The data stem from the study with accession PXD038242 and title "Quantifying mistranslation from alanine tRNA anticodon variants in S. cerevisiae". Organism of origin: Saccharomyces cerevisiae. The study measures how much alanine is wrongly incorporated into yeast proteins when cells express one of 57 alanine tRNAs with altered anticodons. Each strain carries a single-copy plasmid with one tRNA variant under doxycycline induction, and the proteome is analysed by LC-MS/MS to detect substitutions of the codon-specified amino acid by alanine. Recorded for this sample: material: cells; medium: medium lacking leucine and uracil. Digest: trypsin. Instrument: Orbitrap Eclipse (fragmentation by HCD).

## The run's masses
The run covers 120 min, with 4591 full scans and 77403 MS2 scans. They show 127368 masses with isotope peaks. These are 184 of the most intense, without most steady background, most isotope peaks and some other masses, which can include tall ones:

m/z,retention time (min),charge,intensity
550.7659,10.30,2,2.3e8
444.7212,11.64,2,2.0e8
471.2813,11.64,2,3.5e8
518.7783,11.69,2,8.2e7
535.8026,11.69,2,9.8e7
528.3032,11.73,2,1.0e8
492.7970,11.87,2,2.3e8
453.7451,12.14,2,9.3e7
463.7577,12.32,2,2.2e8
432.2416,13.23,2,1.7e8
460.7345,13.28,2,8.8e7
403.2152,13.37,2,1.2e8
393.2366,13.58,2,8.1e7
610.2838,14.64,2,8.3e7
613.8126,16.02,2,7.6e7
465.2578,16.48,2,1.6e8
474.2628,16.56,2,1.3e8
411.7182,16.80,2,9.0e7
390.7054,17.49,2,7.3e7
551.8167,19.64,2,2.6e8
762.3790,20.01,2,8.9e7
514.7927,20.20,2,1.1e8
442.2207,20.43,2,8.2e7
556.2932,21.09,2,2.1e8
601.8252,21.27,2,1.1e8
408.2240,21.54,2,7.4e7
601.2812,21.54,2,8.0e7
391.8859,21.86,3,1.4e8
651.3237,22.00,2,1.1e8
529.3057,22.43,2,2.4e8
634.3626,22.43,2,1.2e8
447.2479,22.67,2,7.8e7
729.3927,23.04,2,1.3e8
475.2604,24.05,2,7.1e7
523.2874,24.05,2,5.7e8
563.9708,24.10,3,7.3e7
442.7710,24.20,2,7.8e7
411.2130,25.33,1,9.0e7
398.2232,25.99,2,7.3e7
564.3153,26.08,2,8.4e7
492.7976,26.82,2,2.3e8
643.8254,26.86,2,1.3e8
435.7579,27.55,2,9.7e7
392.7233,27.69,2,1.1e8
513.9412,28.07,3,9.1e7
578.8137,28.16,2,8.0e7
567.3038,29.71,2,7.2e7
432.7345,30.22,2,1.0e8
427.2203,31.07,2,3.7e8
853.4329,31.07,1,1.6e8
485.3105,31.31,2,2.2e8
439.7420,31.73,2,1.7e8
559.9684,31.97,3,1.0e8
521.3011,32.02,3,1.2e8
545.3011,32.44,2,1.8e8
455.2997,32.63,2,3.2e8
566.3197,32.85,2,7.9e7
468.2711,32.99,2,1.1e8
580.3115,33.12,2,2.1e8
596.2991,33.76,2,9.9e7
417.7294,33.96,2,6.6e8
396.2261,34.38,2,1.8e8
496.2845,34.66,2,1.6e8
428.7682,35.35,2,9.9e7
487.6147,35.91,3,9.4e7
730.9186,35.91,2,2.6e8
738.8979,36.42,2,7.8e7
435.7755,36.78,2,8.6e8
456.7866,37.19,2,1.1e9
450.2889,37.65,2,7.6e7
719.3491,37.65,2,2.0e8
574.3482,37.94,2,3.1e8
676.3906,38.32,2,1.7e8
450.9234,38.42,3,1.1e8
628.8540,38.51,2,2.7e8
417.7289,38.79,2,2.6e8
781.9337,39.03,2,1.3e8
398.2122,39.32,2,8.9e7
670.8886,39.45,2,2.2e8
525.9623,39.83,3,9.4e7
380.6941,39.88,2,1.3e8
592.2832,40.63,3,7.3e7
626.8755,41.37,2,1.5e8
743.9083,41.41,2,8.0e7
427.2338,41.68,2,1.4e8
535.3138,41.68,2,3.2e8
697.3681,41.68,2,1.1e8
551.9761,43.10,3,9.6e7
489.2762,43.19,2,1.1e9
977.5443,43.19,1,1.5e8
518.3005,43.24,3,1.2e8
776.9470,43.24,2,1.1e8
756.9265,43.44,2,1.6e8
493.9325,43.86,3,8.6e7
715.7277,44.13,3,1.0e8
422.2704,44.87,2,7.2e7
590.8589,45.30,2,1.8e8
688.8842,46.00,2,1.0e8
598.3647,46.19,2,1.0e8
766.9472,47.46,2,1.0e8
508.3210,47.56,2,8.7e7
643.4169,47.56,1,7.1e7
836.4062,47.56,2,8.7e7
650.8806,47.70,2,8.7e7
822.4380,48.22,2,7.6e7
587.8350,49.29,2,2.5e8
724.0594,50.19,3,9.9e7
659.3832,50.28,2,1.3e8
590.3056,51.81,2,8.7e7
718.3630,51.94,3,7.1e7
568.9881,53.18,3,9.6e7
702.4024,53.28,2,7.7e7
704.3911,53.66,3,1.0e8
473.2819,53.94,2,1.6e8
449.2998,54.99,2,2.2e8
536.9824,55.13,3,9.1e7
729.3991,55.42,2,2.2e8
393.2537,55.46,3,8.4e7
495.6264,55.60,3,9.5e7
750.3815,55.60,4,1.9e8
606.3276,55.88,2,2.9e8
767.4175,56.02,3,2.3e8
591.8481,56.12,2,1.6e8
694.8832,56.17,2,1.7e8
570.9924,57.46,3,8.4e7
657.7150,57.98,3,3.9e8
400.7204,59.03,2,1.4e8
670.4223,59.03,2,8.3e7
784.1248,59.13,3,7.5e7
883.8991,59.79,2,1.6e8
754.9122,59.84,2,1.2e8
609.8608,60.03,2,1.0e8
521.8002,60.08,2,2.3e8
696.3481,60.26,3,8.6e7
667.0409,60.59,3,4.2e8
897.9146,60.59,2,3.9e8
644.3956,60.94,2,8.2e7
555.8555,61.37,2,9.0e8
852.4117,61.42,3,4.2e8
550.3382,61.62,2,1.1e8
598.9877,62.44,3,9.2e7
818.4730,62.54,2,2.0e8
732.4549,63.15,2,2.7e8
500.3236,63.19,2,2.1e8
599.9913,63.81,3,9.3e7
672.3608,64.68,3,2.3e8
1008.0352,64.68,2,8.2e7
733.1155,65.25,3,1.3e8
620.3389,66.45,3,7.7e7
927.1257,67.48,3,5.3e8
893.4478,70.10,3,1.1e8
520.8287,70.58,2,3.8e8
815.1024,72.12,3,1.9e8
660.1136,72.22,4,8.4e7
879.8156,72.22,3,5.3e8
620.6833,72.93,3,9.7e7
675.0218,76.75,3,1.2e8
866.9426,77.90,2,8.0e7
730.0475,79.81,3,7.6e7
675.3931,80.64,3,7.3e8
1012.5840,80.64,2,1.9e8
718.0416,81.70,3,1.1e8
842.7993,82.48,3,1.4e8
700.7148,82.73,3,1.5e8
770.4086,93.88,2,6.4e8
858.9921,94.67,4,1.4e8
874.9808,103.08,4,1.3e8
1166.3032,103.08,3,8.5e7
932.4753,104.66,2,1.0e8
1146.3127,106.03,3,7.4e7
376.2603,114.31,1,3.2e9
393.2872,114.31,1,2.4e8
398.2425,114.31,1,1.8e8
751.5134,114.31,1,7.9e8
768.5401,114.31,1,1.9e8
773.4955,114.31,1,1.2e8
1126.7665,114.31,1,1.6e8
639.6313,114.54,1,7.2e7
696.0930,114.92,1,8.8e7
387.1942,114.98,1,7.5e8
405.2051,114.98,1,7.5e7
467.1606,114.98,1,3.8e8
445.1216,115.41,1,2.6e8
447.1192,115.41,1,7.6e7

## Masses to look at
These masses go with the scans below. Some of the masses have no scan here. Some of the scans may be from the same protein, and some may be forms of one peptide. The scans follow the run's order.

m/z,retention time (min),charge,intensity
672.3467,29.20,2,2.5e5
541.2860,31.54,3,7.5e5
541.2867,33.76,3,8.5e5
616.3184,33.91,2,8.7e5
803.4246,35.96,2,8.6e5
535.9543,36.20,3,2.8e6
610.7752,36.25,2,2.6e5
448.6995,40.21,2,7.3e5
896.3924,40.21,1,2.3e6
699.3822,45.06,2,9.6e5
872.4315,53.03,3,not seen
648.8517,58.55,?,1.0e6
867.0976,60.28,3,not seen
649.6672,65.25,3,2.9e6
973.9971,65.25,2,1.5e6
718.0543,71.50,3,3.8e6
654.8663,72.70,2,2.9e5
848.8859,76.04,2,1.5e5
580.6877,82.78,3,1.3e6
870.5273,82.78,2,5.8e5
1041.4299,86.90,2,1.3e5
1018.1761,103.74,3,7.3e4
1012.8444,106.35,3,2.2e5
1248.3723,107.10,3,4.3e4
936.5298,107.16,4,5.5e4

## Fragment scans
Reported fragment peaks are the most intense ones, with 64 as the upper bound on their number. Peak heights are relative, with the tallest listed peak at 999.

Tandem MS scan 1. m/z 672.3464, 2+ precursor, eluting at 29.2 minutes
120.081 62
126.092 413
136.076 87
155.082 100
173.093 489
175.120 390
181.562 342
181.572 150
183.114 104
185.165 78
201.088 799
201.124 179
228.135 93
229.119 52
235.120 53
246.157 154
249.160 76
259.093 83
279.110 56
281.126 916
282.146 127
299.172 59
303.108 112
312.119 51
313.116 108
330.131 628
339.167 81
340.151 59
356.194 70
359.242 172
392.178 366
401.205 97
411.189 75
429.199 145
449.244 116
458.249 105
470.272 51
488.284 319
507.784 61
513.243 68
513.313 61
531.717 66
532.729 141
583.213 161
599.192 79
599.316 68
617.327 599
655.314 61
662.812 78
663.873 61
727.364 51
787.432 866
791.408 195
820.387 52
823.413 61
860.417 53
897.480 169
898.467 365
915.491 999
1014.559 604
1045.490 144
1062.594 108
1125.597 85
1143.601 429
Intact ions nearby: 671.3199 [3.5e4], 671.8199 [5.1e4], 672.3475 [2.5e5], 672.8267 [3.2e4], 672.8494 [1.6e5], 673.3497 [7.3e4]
Interpreted peaks: 175.120 = y1 +R | 246.157 = y2 +A | 359.242 = y3 +L | 488.284 = y4 +E | 617.327 = y5 +E | 787.432 = y6 +K(ac) | 915.491 = y7 +Q | 458.249 = y7++ | 1014.559 = y8 +V | 507.784 = y8++ | 1143.601 = y9 +E | 201.088 = b2 +AE | 330.131 = b3 +E | 429.199 = b4 +V | 727.364 = b6 +QK(ac) | 470.272 = y4-H2O | 599.316 = y5-H2O | 897.480 = y7-H2O | 898.467 = y7-NH3 | 449.244 = y7-H2O++ | 1125.597 = y9-H2O | 312.119 = b3-H2O | 411.189 = b4-H2O | 173.093 = a2 | 401.205 = a4 | 201.124 = int EV-CO | 228.135 = int VQ | 229.119 = int EV | 259.093 = int EE | 299.172 = int QK(ac) | 126.092 = imm K(ac)-NH3
Top candidate: AEEVQK(ac)EELAR
Est. probability: 99%

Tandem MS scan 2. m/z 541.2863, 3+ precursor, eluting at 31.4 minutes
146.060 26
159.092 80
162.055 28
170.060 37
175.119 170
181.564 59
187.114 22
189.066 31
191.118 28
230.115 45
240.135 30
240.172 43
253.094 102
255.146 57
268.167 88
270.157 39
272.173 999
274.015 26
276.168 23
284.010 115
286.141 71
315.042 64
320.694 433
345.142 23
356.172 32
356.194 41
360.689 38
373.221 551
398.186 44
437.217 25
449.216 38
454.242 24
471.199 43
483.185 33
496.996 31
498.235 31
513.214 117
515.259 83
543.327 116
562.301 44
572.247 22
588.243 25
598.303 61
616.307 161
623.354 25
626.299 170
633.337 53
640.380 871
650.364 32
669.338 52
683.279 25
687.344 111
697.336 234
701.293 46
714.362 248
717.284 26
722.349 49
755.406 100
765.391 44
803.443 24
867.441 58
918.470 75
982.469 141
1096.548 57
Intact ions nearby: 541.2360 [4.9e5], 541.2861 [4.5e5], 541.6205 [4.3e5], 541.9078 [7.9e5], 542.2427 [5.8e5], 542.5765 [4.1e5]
Interpreted peaks: 175.119 = y1 +R | 276.168 = y2 +T | 373.221 = y3 +P | 187.114 = y3++ | 543.327 = y4 +K(ac) | 640.380 = y5 +P | 320.694 = y5++ | 755.406 = y6 +D | 398.186 = b3 +M(ox)LH | 513.214 = b4 +D | 626.299 = b5 +L | 697.336 = b6 +A | 867.441 = b7 +K(ac) | 982.469 = b8 +D | 356.194 = y3-NH3 | 623.354 = y5-NH3 | 449.216 = b4-CH4SO | 562.301 = b5-CH4SO | 633.337 = b6-CH4SO | 803.443 = b7-CH4SO | 918.470 = b8-CH4SO | 616.307 = b10-H2O++ | 598.303 = a5 | 669.338 = a6 | 240.172 = int PK(ac)-CO | 253.094 = int HD | 268.167 = int PK(ac) | 286.141 = int K(ac)D | 437.217 = int HDLA
Top candidate: M(ox)LHDLAK(ac)DPK(ac)PTR
Est. probability: 85%

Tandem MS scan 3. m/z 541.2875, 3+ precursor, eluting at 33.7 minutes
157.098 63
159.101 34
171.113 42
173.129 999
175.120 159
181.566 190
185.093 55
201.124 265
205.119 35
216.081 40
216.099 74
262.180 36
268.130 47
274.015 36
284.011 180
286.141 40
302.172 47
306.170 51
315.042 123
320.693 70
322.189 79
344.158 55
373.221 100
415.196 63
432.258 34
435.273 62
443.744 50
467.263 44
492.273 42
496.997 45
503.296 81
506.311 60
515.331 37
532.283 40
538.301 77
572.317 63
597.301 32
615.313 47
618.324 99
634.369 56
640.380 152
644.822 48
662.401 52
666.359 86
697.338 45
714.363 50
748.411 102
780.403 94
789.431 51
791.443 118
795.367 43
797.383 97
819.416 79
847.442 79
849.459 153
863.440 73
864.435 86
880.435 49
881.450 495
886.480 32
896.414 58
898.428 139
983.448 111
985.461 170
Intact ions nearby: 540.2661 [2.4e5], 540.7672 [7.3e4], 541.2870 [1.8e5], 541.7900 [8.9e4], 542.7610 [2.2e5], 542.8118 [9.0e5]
Interpreted peaks: no ion series assigned
Top candidate: no reliable match

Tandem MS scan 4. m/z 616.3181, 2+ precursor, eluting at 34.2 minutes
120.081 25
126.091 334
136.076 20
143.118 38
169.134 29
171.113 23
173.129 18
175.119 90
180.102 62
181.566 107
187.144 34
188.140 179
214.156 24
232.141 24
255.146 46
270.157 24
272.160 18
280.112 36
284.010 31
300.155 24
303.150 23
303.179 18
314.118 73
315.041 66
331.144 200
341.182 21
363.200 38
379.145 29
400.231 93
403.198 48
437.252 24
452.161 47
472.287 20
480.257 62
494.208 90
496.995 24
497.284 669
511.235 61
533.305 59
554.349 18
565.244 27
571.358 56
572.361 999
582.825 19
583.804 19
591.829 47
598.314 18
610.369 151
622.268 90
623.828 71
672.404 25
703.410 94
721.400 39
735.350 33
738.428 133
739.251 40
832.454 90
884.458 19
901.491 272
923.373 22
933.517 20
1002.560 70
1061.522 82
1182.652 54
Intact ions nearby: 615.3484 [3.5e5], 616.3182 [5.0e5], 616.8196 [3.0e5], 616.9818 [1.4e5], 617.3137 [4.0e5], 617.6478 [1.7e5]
Interpreted peaks: 175.119 = y1 +R | 232.141 = y2 +G | 303.179 = y3 +A | 400.231 = y4 +P | 497.284 = y5 +P | 610.369 = y6 +L | 738.428 = y7 +Q | 901.491 = y8 +Y | 1061.522 = y9 +C(cam) | 331.144 = b2 +K(ac)C(cam) | 494.208 = b3 +Y | 622.268 = b4 +Q | 735.350 = b5 +L | 480.257 = y5-NH3 | 721.400 = y7-NH3 | 884.458 = y8-NH3 | 314.118 = b2-NH3 | 143.118 = a1 | 303.150 = a2 | 452.161 = int C(cam)YQ | 565.244 = int C(cam)YQL | 126.091 = imm K(ac)-NH3 | 136.076 = imm Y
Top candidate: K(ac)C(cam)YQLPPAGR
Est. probability: 98%

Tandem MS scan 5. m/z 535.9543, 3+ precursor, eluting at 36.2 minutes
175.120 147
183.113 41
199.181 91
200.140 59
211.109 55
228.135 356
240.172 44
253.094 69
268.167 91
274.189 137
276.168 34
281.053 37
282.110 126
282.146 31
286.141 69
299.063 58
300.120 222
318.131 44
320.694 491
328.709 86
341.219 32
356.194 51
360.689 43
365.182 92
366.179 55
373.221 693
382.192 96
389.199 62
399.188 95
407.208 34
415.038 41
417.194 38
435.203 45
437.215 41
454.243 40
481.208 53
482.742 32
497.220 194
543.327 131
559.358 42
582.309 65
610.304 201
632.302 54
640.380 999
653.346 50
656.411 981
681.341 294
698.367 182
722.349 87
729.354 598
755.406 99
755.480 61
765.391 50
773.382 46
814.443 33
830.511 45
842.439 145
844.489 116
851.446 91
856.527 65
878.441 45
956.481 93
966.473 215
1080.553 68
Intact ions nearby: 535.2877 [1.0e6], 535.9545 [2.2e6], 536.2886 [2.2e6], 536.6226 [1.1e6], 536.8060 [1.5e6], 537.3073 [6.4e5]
Against scan 2, this peptide measures about 16.00 Da lighter. The peaks in common include that scan's y1, y2, y3, y4, y5, y5++ and y6. Shifted by that mass: that scan's b3 to 382.192, b4 to 497.220, b5 to 610.304, b6 to 681.341, b7 to 851.446.
Interpreted peaks: 175.120 = y1 +R | 276.168 = y2 +T | 373.221 = y3 +P | 543.327 = y4 +K(ac) | 640.380 = y5 +P | 320.694 = y5++ | 755.406 = y6 +D | 382.192 = b3 +MLH | 497.220 = b4 +D | 610.304 = b5 +L | 681.341 = b6 +A | 851.446 = b7 +K(ac) | 966.473 = b8 +D | 356.194 = y3-NH3 | 582.309 = a5 | 653.346 = a6 | 240.172 = int PK(ac)-CO | 253.094 = int HD | 268.167 = int PK(ac) | 286.141 = int K(ac)D | 366.179 = int LHD | 437.215 = int HDLA
Top candidate: MLHDLAK(ac)DPK(ac)PTR
Est. probability: 90%

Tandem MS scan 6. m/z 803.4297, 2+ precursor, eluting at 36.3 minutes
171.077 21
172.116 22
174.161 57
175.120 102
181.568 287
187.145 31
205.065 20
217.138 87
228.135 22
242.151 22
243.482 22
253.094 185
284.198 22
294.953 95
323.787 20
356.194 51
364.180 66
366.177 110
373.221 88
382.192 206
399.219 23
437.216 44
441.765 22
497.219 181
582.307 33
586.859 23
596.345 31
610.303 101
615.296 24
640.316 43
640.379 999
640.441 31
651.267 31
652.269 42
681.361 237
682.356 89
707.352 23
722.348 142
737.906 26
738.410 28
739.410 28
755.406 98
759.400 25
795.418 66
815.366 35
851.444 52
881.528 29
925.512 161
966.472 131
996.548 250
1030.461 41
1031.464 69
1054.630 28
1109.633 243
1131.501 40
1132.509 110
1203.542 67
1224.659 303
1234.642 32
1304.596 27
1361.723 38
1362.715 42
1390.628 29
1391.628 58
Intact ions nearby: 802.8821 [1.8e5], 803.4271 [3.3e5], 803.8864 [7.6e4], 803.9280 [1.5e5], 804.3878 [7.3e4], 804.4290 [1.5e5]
Same neutral mass as scan 5, in a different charge state and at about the same time. The peaks in common include that scan's b4, b5, b7, b8, y1, y3, y5 and y6.
Interpreted peaks: 175.120 = y1 +R | 373.221 = y3 +PT | 640.379 = y5 +PK(ac) | 755.406 = y6 +D | 925.512 = y7 +K(ac) | 996.548 = y8 +A | 1109.633 = y9 +L | 1224.659 = y10 +D | 1361.723 = y11 +H | 681.361 = y11++ | 737.906 = y12++ +L | 382.192 = b3 +MLH | 497.219 = b4 +D | 610.303 = b5 +L | 851.444 = b7 +AK(ac) | 966.472 = b8 +D | 356.194 = y3-NH3 | 364.180 = b3-H2O | 217.138 = a2 | 582.307 = a5 | 242.151 = int AK(ac) | 253.094 = int HD | 366.177 = int LHD | 437.216 = int HDLA | 738.410 = y12++ isotope | 1362.715 = y11 isotope
Top candidate: MLHDLAK(ac)DPK(ac)PTR
Est. probability: 90%

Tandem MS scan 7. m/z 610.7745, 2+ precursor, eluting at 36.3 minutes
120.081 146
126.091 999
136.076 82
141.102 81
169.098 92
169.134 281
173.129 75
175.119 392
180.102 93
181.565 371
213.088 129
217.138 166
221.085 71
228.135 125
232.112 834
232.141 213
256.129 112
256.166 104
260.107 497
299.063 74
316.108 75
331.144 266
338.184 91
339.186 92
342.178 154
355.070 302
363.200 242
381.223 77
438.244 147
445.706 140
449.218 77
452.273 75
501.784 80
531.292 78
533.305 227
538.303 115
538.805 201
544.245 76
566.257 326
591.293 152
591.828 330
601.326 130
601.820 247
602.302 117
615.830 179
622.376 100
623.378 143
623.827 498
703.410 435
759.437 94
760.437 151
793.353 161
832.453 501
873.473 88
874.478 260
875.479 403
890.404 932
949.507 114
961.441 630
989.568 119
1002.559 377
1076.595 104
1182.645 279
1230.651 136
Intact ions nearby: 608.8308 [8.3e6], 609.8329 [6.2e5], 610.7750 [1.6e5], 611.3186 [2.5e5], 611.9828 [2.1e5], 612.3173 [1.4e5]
Interpreted peaks: 175.119 = y1 +R | 232.141 = y2 +G | 591.293 = y5 +MID | 793.353 = y7 +SD | 890.404 = y8 +P | 445.706 = y8++ | 961.441 = y9 +A | 260.107 = b2 +C(cam)V | 331.144 = b3 +A | 232.112 = a2 | 256.129 = int APS | 544.245 = int PSDMI
Top candidate: C(cam)VAPSDMIDGR
Est. probability: 99%

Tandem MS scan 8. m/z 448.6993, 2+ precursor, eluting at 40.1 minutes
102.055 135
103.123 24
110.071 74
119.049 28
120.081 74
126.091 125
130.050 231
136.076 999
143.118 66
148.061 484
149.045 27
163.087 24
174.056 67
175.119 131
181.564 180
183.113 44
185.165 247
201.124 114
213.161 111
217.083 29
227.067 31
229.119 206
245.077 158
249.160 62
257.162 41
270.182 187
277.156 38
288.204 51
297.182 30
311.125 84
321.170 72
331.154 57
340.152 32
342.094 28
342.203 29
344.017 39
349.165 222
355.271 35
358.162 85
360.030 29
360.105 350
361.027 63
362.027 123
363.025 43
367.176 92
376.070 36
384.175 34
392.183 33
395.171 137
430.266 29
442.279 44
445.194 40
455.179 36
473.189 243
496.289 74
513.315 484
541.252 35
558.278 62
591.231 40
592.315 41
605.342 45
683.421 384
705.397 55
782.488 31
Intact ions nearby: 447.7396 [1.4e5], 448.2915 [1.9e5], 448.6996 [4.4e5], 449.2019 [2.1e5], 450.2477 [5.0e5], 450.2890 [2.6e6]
Interpreted peaks: 148.061 = y1 +E | 311.125 = y2 +Y | 229.119 = b2 +LD | 358.162 = b3 +E | 473.189 = b4 +D | 130.050 = y1-H2O | 340.152 = b3-H2O | 455.179 = b4-H2O | 201.124 = a2 | 445.194 = a4 | 342.094 = int DED-H2O | 360.105 = int DED | 392.183 = int DLY | 102.055 = imm E | 136.076 = imm Y
Top candidate: LDEDLYE
Est. probability: 95%

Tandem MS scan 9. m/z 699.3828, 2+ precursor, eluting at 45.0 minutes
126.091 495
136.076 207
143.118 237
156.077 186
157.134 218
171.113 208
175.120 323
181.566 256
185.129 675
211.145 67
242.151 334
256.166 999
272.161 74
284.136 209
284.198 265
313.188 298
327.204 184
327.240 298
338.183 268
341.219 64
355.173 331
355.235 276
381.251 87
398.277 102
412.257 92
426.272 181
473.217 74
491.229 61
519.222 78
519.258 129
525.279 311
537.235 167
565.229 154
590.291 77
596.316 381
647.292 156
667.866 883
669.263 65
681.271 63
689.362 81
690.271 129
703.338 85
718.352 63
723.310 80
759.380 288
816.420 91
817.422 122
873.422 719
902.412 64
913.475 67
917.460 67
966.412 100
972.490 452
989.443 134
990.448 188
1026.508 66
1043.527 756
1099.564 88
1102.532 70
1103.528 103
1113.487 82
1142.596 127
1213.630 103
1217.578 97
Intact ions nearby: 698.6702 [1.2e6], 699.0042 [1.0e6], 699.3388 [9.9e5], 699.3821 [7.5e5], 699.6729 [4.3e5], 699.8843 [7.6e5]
Interpreted peaks: 156.077 = y1 +H | 284.136 = y3 +GA | 355.173 = y4 +A | 525.279 = y5 +K(ac) | 596.316 = y6 +A | 759.380 = y7 +Y | 873.422 = y8 +N | 972.490 = y9 +V | 1043.527 = y10 +A | 1142.596 = y11 +V | 1213.630 = y12 +A | 185.129 = b2 +LA | 256.166 = b3 +A | 355.235 = b4 +V | 426.272 = b5 +A | 1026.508 = y10-NH3 | 157.134 = a2 | 327.240 = a4 | 398.277 = a5 | 171.113 = int AV | 242.151 = int AK(ac) | 313.188 = int AK(ac)A | 341.219 = int AVAV | 519.258 = int NYAK(ac) | 126.091 = imm K(ac)-NH3 | 136.076 = imm Y | 143.118 = imm K(ac)
Top candidate: LAAVAVNYAK(ac)AGAH
Est. probability: 99%

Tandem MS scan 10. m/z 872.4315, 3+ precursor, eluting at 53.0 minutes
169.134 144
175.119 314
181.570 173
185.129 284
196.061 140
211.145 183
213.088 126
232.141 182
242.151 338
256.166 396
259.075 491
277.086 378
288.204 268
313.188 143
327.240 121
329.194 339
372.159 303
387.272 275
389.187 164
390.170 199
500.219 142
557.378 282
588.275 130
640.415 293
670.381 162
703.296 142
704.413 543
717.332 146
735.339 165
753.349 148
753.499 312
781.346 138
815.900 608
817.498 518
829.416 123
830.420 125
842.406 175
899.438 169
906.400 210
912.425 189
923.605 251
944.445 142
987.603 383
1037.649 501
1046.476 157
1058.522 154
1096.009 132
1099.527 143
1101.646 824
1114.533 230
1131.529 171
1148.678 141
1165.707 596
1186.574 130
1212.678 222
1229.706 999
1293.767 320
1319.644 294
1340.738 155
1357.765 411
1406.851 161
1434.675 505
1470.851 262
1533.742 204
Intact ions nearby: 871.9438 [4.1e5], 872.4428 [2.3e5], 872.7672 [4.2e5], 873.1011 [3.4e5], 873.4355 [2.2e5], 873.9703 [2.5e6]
Interpreted peaks: 175.119 = y1 +R | 232.141 = y2 +G | 906.400 = y8 | 185.129 = b2 +LA | 256.166 = b3 +A | 842.406 = y8-CH4SO
Top candidate: LAAVAVNYAK(ac)AGAHC(cam)VAPSDM(ox)IDGR
Est. probability: 60%

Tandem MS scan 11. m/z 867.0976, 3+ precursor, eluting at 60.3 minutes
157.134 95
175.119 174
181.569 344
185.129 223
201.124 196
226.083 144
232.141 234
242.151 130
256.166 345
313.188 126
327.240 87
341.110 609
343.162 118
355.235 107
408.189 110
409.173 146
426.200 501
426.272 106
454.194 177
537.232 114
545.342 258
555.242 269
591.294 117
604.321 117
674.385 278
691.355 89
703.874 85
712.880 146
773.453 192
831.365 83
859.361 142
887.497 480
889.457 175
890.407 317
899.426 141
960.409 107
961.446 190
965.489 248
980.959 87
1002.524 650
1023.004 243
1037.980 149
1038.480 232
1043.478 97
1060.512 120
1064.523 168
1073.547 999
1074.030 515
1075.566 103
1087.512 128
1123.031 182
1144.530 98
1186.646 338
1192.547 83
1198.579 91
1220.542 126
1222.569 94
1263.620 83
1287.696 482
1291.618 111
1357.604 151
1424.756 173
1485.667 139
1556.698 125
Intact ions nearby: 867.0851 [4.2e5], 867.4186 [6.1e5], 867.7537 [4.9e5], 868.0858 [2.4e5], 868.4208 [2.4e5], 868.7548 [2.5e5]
Relative to scan 9, the neutral mass is about 1201.52 Da heavier. Shared peaks include that scan's b2, b3, b4 and b5. Moved by the same mass: scan 9's y1 to 1357.604 (y12 here), y3 to 1485.667 (y14 here), y4 to 1556.698 (y15 here).
Interpreted peaks: 175.119 = y1 +R | 232.141 = y2 +G | 591.294 = y5 +MID | 890.407 = y8 +PSD | 961.446 = y9 +A | 1060.512 = y10 +V | 1220.542 = y11 +C(cam) | 1357.604 = y12 +H | 1485.667 = y14 +GA | 1556.698 = y15 +A | 899.426 = y17++ +AK(ac) | 980.959 = y18++ +Y | 1037.980 = y19++ +N | 1087.512 = y20++ +V | 1123.031 = y21++ +A | 185.129 = b2 +LA | 256.166 = b3 +A | 355.235 = b4 +V | 426.272 = b5 +A | 1043.478 = y10-NH3 | 157.134 = a2 | 327.240 = a4 | 242.151 = int AAV | 313.188 = int AK(ac)A | 1038.480 = y19++ isotope
Top candidate: LAAVAVNYAK(ac)AGAHC(cam)VAPSDMIDGR
Est. probability: 99%

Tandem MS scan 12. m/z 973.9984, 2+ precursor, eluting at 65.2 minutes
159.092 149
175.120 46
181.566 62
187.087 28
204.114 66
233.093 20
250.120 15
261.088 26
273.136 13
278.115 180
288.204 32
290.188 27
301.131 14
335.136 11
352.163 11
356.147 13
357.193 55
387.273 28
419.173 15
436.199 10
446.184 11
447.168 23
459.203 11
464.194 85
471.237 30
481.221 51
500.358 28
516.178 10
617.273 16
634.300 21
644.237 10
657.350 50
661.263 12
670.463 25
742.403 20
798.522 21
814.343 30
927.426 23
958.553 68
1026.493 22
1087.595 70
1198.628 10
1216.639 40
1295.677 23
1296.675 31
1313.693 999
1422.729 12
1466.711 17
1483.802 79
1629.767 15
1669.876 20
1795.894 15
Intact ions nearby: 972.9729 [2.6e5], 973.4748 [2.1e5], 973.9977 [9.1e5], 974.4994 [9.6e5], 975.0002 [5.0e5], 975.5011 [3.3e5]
Interpreted peaks: 175.120 = y1 +R | 288.204 = y2 +L | 387.273 = y3 +V | 500.358 = y4 +L | 670.463 = y5 +K(ac) | 798.522 = y6 +Q | 958.553 = y7 +C(cam) | 1087.595 = y8 +E | 1216.639 = y9 +E | 1313.693 = y10 +P | 657.350 = y10++ | 1483.802 = y11 +K(ac) | 742.403 = y11++ | 1669.876 = y12 +W | 278.115 = b2 +YN | 464.194 = b3 +W | 634.300 = b4 +K(ac) | 1198.628 = y9-H2O | 1295.677 = y10-H2O | 1296.675 = y10-NH3 | 261.088 = b2-NH3 | 446.184 = b3-H2O | 447.168 = b3-NH3 | 617.273 = b4-NH3 | 250.120 = a2 | 436.199 = a3 | 273.136 = int NW-CO | 301.131 = int NW | 356.147 = int PEE | 357.193 = int WK(ac) | 459.203 = int C(cam)QK(ac) | 471.237 = int NWK(ac) | 516.178 = int PEEC(cam) | 644.237 = int PEEC(cam)Q | 814.343 = int PEEC(cam)QK(ac) | 159.092 = imm W
Top candidate: YNWK(ac)PEEC(cam)QK(ac)LVLR
Est. probability: 90%

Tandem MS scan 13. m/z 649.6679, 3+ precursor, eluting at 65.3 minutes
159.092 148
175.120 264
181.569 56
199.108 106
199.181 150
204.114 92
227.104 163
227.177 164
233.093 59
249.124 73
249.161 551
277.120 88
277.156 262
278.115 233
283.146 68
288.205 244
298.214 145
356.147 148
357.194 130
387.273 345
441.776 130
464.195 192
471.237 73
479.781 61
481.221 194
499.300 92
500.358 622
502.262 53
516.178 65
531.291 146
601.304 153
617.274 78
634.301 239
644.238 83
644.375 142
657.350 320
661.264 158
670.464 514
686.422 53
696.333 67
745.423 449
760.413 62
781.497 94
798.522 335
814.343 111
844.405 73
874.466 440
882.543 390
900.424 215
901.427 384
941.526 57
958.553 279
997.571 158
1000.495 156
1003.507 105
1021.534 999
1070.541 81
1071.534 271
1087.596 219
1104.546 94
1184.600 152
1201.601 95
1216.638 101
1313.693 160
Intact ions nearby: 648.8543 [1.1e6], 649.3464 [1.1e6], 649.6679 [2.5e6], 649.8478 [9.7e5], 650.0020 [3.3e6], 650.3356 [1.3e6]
Same neutral mass as scan 12, in a different charge state and at about the same time. The peaks in common include that scan's y4, y5, y6, y7, y8, y9, y10 and y10++.
Interpreted peaks: 175.120 = y1 +R | 288.205 = y2 +L | 387.273 = y3 +V | 500.358 = y4 +L | 670.464 = y5 +K(ac) | 798.522 = y6 +Q | 958.553 = y7 +C(cam) | 479.781 = y7++ | 1087.596 = y8 +E | 1216.638 = y9 +E | 1313.693 = y10 +P | 657.350 = y10++ | 278.115 = b2 +YN | 464.195 = b3 +W | 634.301 = b4 +K(ac) | 781.497 = y6-NH3 | 941.526 = y7-NH3 | 617.274 = b4-NH3 | 356.147 = int PEE | 471.237 = int NWK(ac) | 516.178 = int PEEC(cam) | 644.238 = int PEEC(cam)Q | 814.343 = int PEEC(cam)QK(ac) | 159.092 = imm W
Top candidate: YNWK(ac)PEEC(cam)QK(ac)LVLR
Est. probability: 90%

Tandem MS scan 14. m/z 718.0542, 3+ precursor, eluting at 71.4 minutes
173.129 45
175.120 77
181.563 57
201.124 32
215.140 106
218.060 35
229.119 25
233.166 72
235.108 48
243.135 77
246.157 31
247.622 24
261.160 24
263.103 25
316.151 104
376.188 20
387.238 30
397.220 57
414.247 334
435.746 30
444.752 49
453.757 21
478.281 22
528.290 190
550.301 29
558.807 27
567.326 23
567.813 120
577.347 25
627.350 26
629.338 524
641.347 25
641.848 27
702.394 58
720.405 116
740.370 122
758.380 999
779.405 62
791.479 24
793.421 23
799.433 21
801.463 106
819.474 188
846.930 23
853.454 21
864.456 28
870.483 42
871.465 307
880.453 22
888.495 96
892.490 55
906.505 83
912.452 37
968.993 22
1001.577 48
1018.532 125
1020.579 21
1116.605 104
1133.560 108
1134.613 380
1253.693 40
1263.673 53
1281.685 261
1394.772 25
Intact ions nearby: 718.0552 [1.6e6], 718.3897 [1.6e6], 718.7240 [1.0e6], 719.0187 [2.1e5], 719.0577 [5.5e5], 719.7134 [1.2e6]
Interpreted peaks: 175.120 = y1 +R | 246.157 = y2 +A | 414.247 = y4 +PA | 528.290 = y5 +N | 629.338 = y6 +T | 758.380 = y7 +E | 871.465 = y8 +I | 1018.532 = y9 +F | 1133.560 = y10 +D | 243.135 = b2 +EL | 550.301 = b5 +LGH | 720.405 = b6 +K(ac) | 819.474 = b7 +V | 906.505 = b8 +S | 453.757 = b8++ | 1134.613 = b10 +LD | 567.813 = b10++ | 1281.685 = b11 +F | 641.347 = b11++ | 1394.772 = b12 +I | 397.220 = y4-NH3 | 740.370 = y7-H2O | 853.454 = y8-H2O | 793.421 = y14-NH3++ | 702.394 = b6-H2O | 801.463 = b7-H2O | 888.495 = b8-H2O | 444.752 = b8-H2O++ | 1001.577 = b9-H2O | 1116.605 = b10-H2O | 558.807 = b10-H2O++ | 1263.673 = b11-H2O | 215.140 = a2 | 791.479 = a7 | 1253.693 = a11 | 173.129 = int SL-CO | 201.124 = int SL | 229.119 = int LD | 233.166 = int FI-CO | 235.108 = int DF-CO | 261.160 = int FI | 263.103 = int DF | 316.151 = int SLD | 376.188 = int LDF | 478.281 = int LGHK(ac) | 641.848 = b11++ isotope
Top candidate: ELLGHK(ac)VSLDFIETNPAAR
Est. probability: 99%

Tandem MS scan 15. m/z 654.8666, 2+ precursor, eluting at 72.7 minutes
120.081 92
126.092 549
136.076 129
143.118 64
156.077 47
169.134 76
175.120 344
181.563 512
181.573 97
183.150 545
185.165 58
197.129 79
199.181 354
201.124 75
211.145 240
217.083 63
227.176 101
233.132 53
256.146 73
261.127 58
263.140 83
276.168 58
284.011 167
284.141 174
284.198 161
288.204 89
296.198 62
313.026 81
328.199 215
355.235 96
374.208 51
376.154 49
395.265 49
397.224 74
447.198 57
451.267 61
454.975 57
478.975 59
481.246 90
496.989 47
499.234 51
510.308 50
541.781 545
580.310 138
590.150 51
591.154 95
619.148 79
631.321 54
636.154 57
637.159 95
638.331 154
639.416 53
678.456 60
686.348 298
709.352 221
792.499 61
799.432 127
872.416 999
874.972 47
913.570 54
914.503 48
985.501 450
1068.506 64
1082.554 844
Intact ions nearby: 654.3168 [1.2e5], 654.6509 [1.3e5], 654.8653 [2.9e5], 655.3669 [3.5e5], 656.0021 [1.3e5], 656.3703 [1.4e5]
Interpreted peaks: 175.120 = y1 +R | 288.204 = y2 +L | 451.267 = y3 +Y | 580.310 = y4 +E | 709.352 = y5 +E | 872.416 = y6 +Y | 985.501 = y7 +L | 1082.554 = y8 +P | 541.781 = y8++ | 227.176 = b2 +LI | 199.181 = a2 | 183.150 = int IP-CO | 211.145 = int IP | 374.208 = int PLY | 136.076 = imm Y
Top candidate: LIPLYEEYLR
Est. probability: 99%

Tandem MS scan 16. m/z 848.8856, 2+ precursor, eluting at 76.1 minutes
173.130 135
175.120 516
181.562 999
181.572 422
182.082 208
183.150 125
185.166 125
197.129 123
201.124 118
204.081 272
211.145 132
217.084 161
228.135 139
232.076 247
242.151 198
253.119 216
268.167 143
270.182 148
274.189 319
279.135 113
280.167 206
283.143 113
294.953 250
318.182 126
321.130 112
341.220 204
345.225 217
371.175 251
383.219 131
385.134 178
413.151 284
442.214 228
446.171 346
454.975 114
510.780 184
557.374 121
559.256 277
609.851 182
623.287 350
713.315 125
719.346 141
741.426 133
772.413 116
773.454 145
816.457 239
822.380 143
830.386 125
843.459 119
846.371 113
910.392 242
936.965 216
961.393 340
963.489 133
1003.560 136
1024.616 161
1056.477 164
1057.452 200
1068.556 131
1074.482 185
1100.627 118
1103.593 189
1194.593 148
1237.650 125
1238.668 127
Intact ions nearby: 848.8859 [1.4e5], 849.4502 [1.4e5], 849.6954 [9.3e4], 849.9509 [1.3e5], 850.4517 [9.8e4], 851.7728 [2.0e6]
Interpreted peaks: 182.082 = y1 +Y | 253.119 = y2 +A | 413.151 = y3 +C(cam) | 623.287 = y5 +PI | 846.371 = b7 | 961.393 = b8 +D | 1074.482 = b9 +L | 385.134 = b4-H2O | 1056.477 = b9-H2O | 1057.452 = b9-NH3
Top candidate: DASEIC(cam)K(ac)DLPIC(cam)AY
Est. probability: 90%

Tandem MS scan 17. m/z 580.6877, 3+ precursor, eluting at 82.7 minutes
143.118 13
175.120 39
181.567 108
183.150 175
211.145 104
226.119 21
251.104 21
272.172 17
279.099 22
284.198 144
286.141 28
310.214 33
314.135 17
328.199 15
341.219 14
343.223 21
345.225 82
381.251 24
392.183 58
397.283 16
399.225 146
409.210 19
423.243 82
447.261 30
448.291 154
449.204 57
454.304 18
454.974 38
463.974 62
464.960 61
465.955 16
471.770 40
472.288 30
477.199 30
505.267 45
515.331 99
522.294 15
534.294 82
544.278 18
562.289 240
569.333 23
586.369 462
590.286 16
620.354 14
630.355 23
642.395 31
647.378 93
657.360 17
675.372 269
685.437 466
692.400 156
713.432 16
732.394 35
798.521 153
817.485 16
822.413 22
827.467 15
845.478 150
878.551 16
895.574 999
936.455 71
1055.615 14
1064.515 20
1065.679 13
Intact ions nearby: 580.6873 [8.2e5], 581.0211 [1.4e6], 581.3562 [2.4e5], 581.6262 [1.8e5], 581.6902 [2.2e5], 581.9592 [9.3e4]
Interpreted peaks: 175.120 = y1 +R | 345.225 = y3 +GL | 515.331 = y4 +K(ac) | 586.369 = y5 +A | 685.437 = y6 +V | 343.223 = y6++ | 798.521 = y7 +L | 895.574 = y8 +P | 448.291 = y8++ | 1065.679 = y9 +K(ac) | 284.198 = b2 +LK(ac) | 399.225 = b3 +D | 562.289 = b4 +Y | 675.372 = b5 +L | 845.478 = b6 +K(ac) | 423.243 = b6++ | 471.770 = b7++ +P | 1055.615 = b8 +L | 328.199 = y3-NH3 | 878.551 = y8-NH3 | 544.278 = b4-H2O | 657.360 = b5-H2O | 827.467 = b6-H2O | 534.294 = a4 | 647.378 = a5 | 817.485 = a6 | 183.150 = int PL-CO | 211.145 = int PL | 251.104 = int DY-CO | 279.099 = int DY | 286.141 = int K(ac)D | 310.214 = int PLV | 341.219 = int VAK(ac) | 381.251 = int LK(ac)P | 392.183 = int DYL | 447.261 = int YLK(ac) | 449.204 = int K(ac)DY | 454.304 = int LVAK(ac) | 143.118 = imm K(ac)
Top candidate: LK(ac)DYLK(ac)PLVAK(ac)GLR
Est. probability: 85%

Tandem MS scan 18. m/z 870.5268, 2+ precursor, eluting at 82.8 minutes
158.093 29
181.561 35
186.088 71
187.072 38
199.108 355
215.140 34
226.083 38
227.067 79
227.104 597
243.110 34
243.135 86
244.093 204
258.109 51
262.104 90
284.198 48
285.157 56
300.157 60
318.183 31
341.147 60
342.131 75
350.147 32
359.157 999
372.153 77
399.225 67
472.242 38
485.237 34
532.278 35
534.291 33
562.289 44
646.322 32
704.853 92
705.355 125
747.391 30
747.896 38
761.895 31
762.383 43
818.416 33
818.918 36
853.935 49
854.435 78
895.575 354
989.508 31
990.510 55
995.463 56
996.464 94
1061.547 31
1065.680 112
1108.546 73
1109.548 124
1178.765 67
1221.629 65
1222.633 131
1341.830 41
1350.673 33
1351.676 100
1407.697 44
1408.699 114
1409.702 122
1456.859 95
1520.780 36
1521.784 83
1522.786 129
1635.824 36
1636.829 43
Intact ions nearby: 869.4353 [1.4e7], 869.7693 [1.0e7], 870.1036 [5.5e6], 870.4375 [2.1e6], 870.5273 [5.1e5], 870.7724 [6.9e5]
Interpreted peaks: 895.575 = y8 | 1065.680 = y9 +K(ac) | 1178.765 = y10 +L | 1341.830 = y11 +Y | 1456.859 = y12 +D | 284.198 = b2 +LK(ac) | 399.225 = b3 +D | 562.289 = b4 +Y | 158.093 = y1-NH3 | 534.291 = a4
Top candidate: LK(ac)DYLK(ac)PLVAK(ac)GLR
Est. probability: 40%

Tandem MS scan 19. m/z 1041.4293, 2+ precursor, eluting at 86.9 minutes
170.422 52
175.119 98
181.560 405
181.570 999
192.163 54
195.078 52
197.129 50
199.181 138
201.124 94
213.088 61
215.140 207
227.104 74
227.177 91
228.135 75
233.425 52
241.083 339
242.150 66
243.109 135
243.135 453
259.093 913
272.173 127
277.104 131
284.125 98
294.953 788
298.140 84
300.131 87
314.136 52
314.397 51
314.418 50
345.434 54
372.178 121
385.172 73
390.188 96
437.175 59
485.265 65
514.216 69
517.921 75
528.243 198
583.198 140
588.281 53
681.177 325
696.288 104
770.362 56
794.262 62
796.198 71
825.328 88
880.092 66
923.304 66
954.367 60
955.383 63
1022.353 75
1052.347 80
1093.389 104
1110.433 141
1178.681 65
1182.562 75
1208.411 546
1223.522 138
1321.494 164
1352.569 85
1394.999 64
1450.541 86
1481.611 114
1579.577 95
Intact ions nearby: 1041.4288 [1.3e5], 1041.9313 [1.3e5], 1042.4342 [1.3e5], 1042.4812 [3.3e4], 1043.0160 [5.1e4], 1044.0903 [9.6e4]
Interpreted peaks: 277.104 = y2 +EE | 390.188 = y3 +L | 243.109 = b2 +NQ | 300.131 = b3 +G | 528.243 = b5 +LD | 1022.353 = b9 | 1093.389 = b10 +A | 1208.411 = b11 +D | 1321.494 = b12 +I | 1450.541 = b13 +E | 1579.577 = b14 +E | 259.093 = y2-H2O | 372.178 = y3-H2O | 485.265 = y4-H2O | 1110.433 = b11-H3PO4 | 1223.522 = b12-H3PO4 | 1352.569 = b13-H3PO4 | 1481.611 = b14-H3PO4 | 681.177 = int PDS(ph)DAD
Top candidate: NQGLDPDS(ph)DADIEELLEE
Est. probability: 95%

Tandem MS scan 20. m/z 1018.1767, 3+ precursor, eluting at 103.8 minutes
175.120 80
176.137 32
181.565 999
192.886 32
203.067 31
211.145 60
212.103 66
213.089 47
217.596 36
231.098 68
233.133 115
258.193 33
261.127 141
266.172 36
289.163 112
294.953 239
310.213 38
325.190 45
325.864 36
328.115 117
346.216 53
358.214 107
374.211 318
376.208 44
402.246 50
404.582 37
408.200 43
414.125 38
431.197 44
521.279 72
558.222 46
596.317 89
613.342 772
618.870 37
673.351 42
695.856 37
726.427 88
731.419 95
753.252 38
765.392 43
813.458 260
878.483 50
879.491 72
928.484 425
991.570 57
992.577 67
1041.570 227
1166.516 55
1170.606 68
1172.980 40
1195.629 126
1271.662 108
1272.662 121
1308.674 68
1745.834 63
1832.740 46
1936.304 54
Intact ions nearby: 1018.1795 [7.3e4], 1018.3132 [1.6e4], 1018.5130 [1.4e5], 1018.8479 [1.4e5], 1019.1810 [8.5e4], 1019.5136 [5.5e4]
Interpreted peaks: 175.120 = y1 +R | 289.163 = y2 +N | 402.246 = y3 +I | 613.342 = y5 +PN | 726.427 = y6 +L | 813.458 = y7 +S | 928.484 = y8 +D | 1041.570 = y9 +I | 1170.606 = y10 +E | 1271.662 = y11 +T | 1745.834 = y15 | 261.127 = b2 +M(ox)L | 374.211 = b3 +I | 521.279 = b4 +F | 731.419 = b6 +PL | 878.483 = b7 +F | 991.570 = b8 +I | 596.317 = y5-NH3 | 310.213 = b3-CH4SO | 233.133 = a2 | 346.216 = a3 | 203.067 = int SD | 211.145 = int PL | 212.103 = int NP | 213.089 = int PD | 231.098 = int TE | 325.190 = int LPN | 328.115 = int PDD | 358.214 = int IFP | 992.577 = b8 isotope | 1272.662 = y11 isotope
Top candidate: M(ox)LIFPLFISDNPDDFTEIDSLPNINR
Est. probability: 99%

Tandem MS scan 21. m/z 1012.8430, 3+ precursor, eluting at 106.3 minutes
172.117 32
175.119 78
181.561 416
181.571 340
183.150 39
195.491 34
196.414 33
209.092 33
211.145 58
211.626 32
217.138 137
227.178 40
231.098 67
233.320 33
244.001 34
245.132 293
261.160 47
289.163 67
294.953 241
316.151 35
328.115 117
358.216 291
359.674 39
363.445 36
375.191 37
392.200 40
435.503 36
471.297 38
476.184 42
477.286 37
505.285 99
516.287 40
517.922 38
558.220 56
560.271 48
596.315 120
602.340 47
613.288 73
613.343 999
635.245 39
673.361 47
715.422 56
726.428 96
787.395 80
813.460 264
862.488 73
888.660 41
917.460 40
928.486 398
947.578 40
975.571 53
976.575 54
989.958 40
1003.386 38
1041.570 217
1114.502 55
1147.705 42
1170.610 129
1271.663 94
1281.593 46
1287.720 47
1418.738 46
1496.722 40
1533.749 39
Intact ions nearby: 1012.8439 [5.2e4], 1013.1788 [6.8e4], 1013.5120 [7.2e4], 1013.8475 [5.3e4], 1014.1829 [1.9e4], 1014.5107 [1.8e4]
Against scan 20, this peptide measures about 16.00 Da lighter. Shared peaks include scan 20's y2, y5, y6, y7, y8, y9, y10 and y11. Shifted by that mass: scan 20's b2 to 245.132, b3 to 358.216, b4 to 505.285, b6 to 715.422, b7 to 862.488.
Interpreted peaks: 175.119 = y1 +R | 289.163 = y2 +N | 516.287 = y4 +NI | 613.343 = y5 +P | 726.428 = y6 +L | 813.460 = y7 +S | 928.486 = y8 +D | 1041.570 = y9 +I | 1170.610 = y10 +E | 1271.663 = y11 +T | 1418.738 = y12 +F | 1533.749 = y13 +D | 245.132 = b2 +ML | 358.216 = b3 +I | 505.285 = b4 +F | 602.340 = b5 +P | 715.422 = b6 +L | 862.488 = b7 +F | 975.571 = b8 +I | 596.315 = y5-NH3 | 217.138 = a2 | 947.578 = a8 | 183.150 = int PL-CO | 211.145 = int PL | 227.178 = int LI | 231.098 = int TE | 261.160 = int IF | 316.151 = int ISD | 328.115 = int PDD | 471.297 = int LIFP | 673.361 = int PLFISD | 976.575 = b8 isotope
Top candidate: MLIFPLFISDNPDDFTEIDSLPNINR
Est. probability: 99%

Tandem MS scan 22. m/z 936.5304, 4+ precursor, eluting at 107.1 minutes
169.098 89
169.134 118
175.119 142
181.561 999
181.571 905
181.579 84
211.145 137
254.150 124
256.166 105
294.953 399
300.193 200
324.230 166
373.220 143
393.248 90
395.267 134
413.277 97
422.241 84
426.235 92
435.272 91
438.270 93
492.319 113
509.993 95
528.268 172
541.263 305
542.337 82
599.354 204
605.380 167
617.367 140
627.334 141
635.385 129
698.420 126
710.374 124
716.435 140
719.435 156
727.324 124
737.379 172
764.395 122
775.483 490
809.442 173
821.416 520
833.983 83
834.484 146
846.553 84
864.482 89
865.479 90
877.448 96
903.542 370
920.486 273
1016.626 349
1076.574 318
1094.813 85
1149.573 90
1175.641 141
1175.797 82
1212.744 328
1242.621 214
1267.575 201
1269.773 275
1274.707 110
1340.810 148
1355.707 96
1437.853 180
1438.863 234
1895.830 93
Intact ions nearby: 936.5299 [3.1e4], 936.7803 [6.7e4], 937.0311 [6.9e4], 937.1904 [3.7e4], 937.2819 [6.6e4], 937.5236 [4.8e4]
Interpreted peaks: 175.119 = y1 +R | 435.272 = y3 +FI | 605.380 = y4 +K(ac) | 775.483 = y6 +GI | 903.542 = y7 +Q | 1016.626 = y8 +I | 1212.744 = y10 +PV | 1269.773 = y11 +G | 635.385 = y11++ | 1340.810 = y12 +A | 1437.853 = y13 +P | 719.435 = y13++ | 300.193 = b3 +SVI | 413.277 = b4 +L | 617.367 = b6 +FG | 716.435 = b7 +V | 169.098 = b2-H2O | 395.267 = b4-H2O | 542.337 = b5-H2O | 599.354 = b6-H2O | 698.420 = b7-H2O | 254.150 = int GVP | 324.230 = int PLI | 422.241 = int PAGPV | 426.235 = int PGTK(ac) | 438.270 = int PVIQ | 541.263 = int PGTK(ac)D | 1438.863 = y13 isotope
Top candidate: SVILFGVPLIPGTK(ac)DPVGTAADDPAGPVIQGIK(ac)FIR
Est. probability: 35%

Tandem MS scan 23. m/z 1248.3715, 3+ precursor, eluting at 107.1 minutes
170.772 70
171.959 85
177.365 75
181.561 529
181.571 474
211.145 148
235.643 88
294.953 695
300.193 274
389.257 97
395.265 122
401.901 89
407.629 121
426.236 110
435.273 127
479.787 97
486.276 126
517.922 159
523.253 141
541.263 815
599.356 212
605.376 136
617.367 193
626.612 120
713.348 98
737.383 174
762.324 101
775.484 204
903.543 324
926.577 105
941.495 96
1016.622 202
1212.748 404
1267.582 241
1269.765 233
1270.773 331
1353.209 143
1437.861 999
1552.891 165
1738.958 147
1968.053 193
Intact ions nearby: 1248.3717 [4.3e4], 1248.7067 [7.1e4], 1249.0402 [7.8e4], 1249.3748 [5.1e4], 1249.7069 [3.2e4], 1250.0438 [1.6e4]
Interpreted peaks: 435.273 = y3 +FIR | 605.376 = y4 +K(ac) | 775.484 = y6 +GI | 903.543 = y7 +Q | 1016.622 = y8 +I | 1212.748 = y10 +PV | 1269.765 = y11 +G | 1437.861 = y13 +PA | 1552.891 = y14 +D | 1738.958 = y16 +AD | 1968.053 = y19 +GTA | 300.193 = b3 +SVI | 617.367 = b6 +LFG | 926.577 = b9 +VPL | 395.265 = b4-H2O | 599.356 = b6-H2O | 211.145 = int PL | 426.236 = int PGTK(ac) | 541.263 = int PGTK(ac)D | 1270.773 = y11 isotope
Top candidate: SVILFGVPLIPGTK(ac)DPVGTAADDPAGPVIQGIK(ac)FIR
Est. probability: 40%

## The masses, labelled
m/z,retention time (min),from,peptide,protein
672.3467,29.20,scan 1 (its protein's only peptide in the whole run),AEEVQK(ac)EELAR,CBP4 (rests on one peptide)
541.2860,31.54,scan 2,M(ox)LHDLAK(ac)DPK(ac)PTR,FRS2
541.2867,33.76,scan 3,unknown,-
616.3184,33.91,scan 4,K(ac)C(cam)YQLPPAGR,HEM2
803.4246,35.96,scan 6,MLHDLAK(ac)DPK(ac)PTR,FRS2
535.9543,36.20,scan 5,MLHDLAK(ac)DPK(ac)PTR,FRS2
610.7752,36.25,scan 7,C(cam)VAPSDMIDGR,HEM2
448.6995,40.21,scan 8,LDEDLYE,FRS2
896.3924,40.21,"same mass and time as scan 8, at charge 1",LDEDLYE,FRS2
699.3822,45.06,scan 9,LAAVAVNYAK(ac)AGAH,HEM2
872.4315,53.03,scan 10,LAAVAVNYAK(ac)AGAHC(cam)VAPSDM(ox)IDGR (uncertain),"HEM2, if the peptide is right"
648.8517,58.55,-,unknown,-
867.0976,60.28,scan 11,LAAVAVNYAK(ac)AGAHC(cam)VAPSDMIDGR,HEM2
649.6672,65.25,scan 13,YNWK(ac)PEEC(cam)QK(ac)LVLR,FRS2
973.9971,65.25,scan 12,YNWK(ac)PEEC(cam)QK(ac)LVLR,FRS2
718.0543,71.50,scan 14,ELLGHK(ac)VSLDFIETNPAAR,FRS2
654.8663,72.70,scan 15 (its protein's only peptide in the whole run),LIPLYEEYLR,YOR296W (rests on one peptide)
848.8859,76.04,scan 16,DASEIC(cam)K(ac)DLPIC(cam)AY,HEM2
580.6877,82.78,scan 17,LK(ac)DYLK(ac)PLVAK(ac)GLR,HEM2
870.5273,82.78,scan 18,LK(ac)DYLK(ac)PLVAK(ac)GLR (only a guess),"HEM2, if the peptide is right"
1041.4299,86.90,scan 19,NQGLDPDS(ph)DADIEELLEE,PGA2
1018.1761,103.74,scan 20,M(ox)LIFPLFISDNPDDFTEIDSLPNINR,HEM2
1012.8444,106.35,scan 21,MLIFPLFISDNPDDFTEIDSLPNINR,HEM2
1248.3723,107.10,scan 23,SVILFGVPLIPGTK(ac)DPVGTAADDPAGPVIQGIK(ac)FIR (only a guess),"HEM2, if the peptide is right"
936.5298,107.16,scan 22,SVILFGVPLIPGTK(ac)DPVGTAADDPAGPVIQGIK(ac)FIR (only a guess),"HEM2, if the peptide is right"

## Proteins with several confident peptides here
- Scans 2, 5, 6, 8, 12, 13 and 14: 4 peptides of Phenylalanine--tRNA ligase alpha subunit (FRS2, P15625). These scans cover residues 316-329, 339-351 and 478-503 of its 503 residues.
- Scans 4, 7, 9, 11, 16, 17, 20 and 21: 7 peptides of Delta-aminolevulinic acid dehydratase (HEM2, P05373). These scans cover residues 40-65, 71-84, 161-185, 233-242 and 274-287 of its 342 residues. Scans 10, 18, 22 and 23 may belong here too.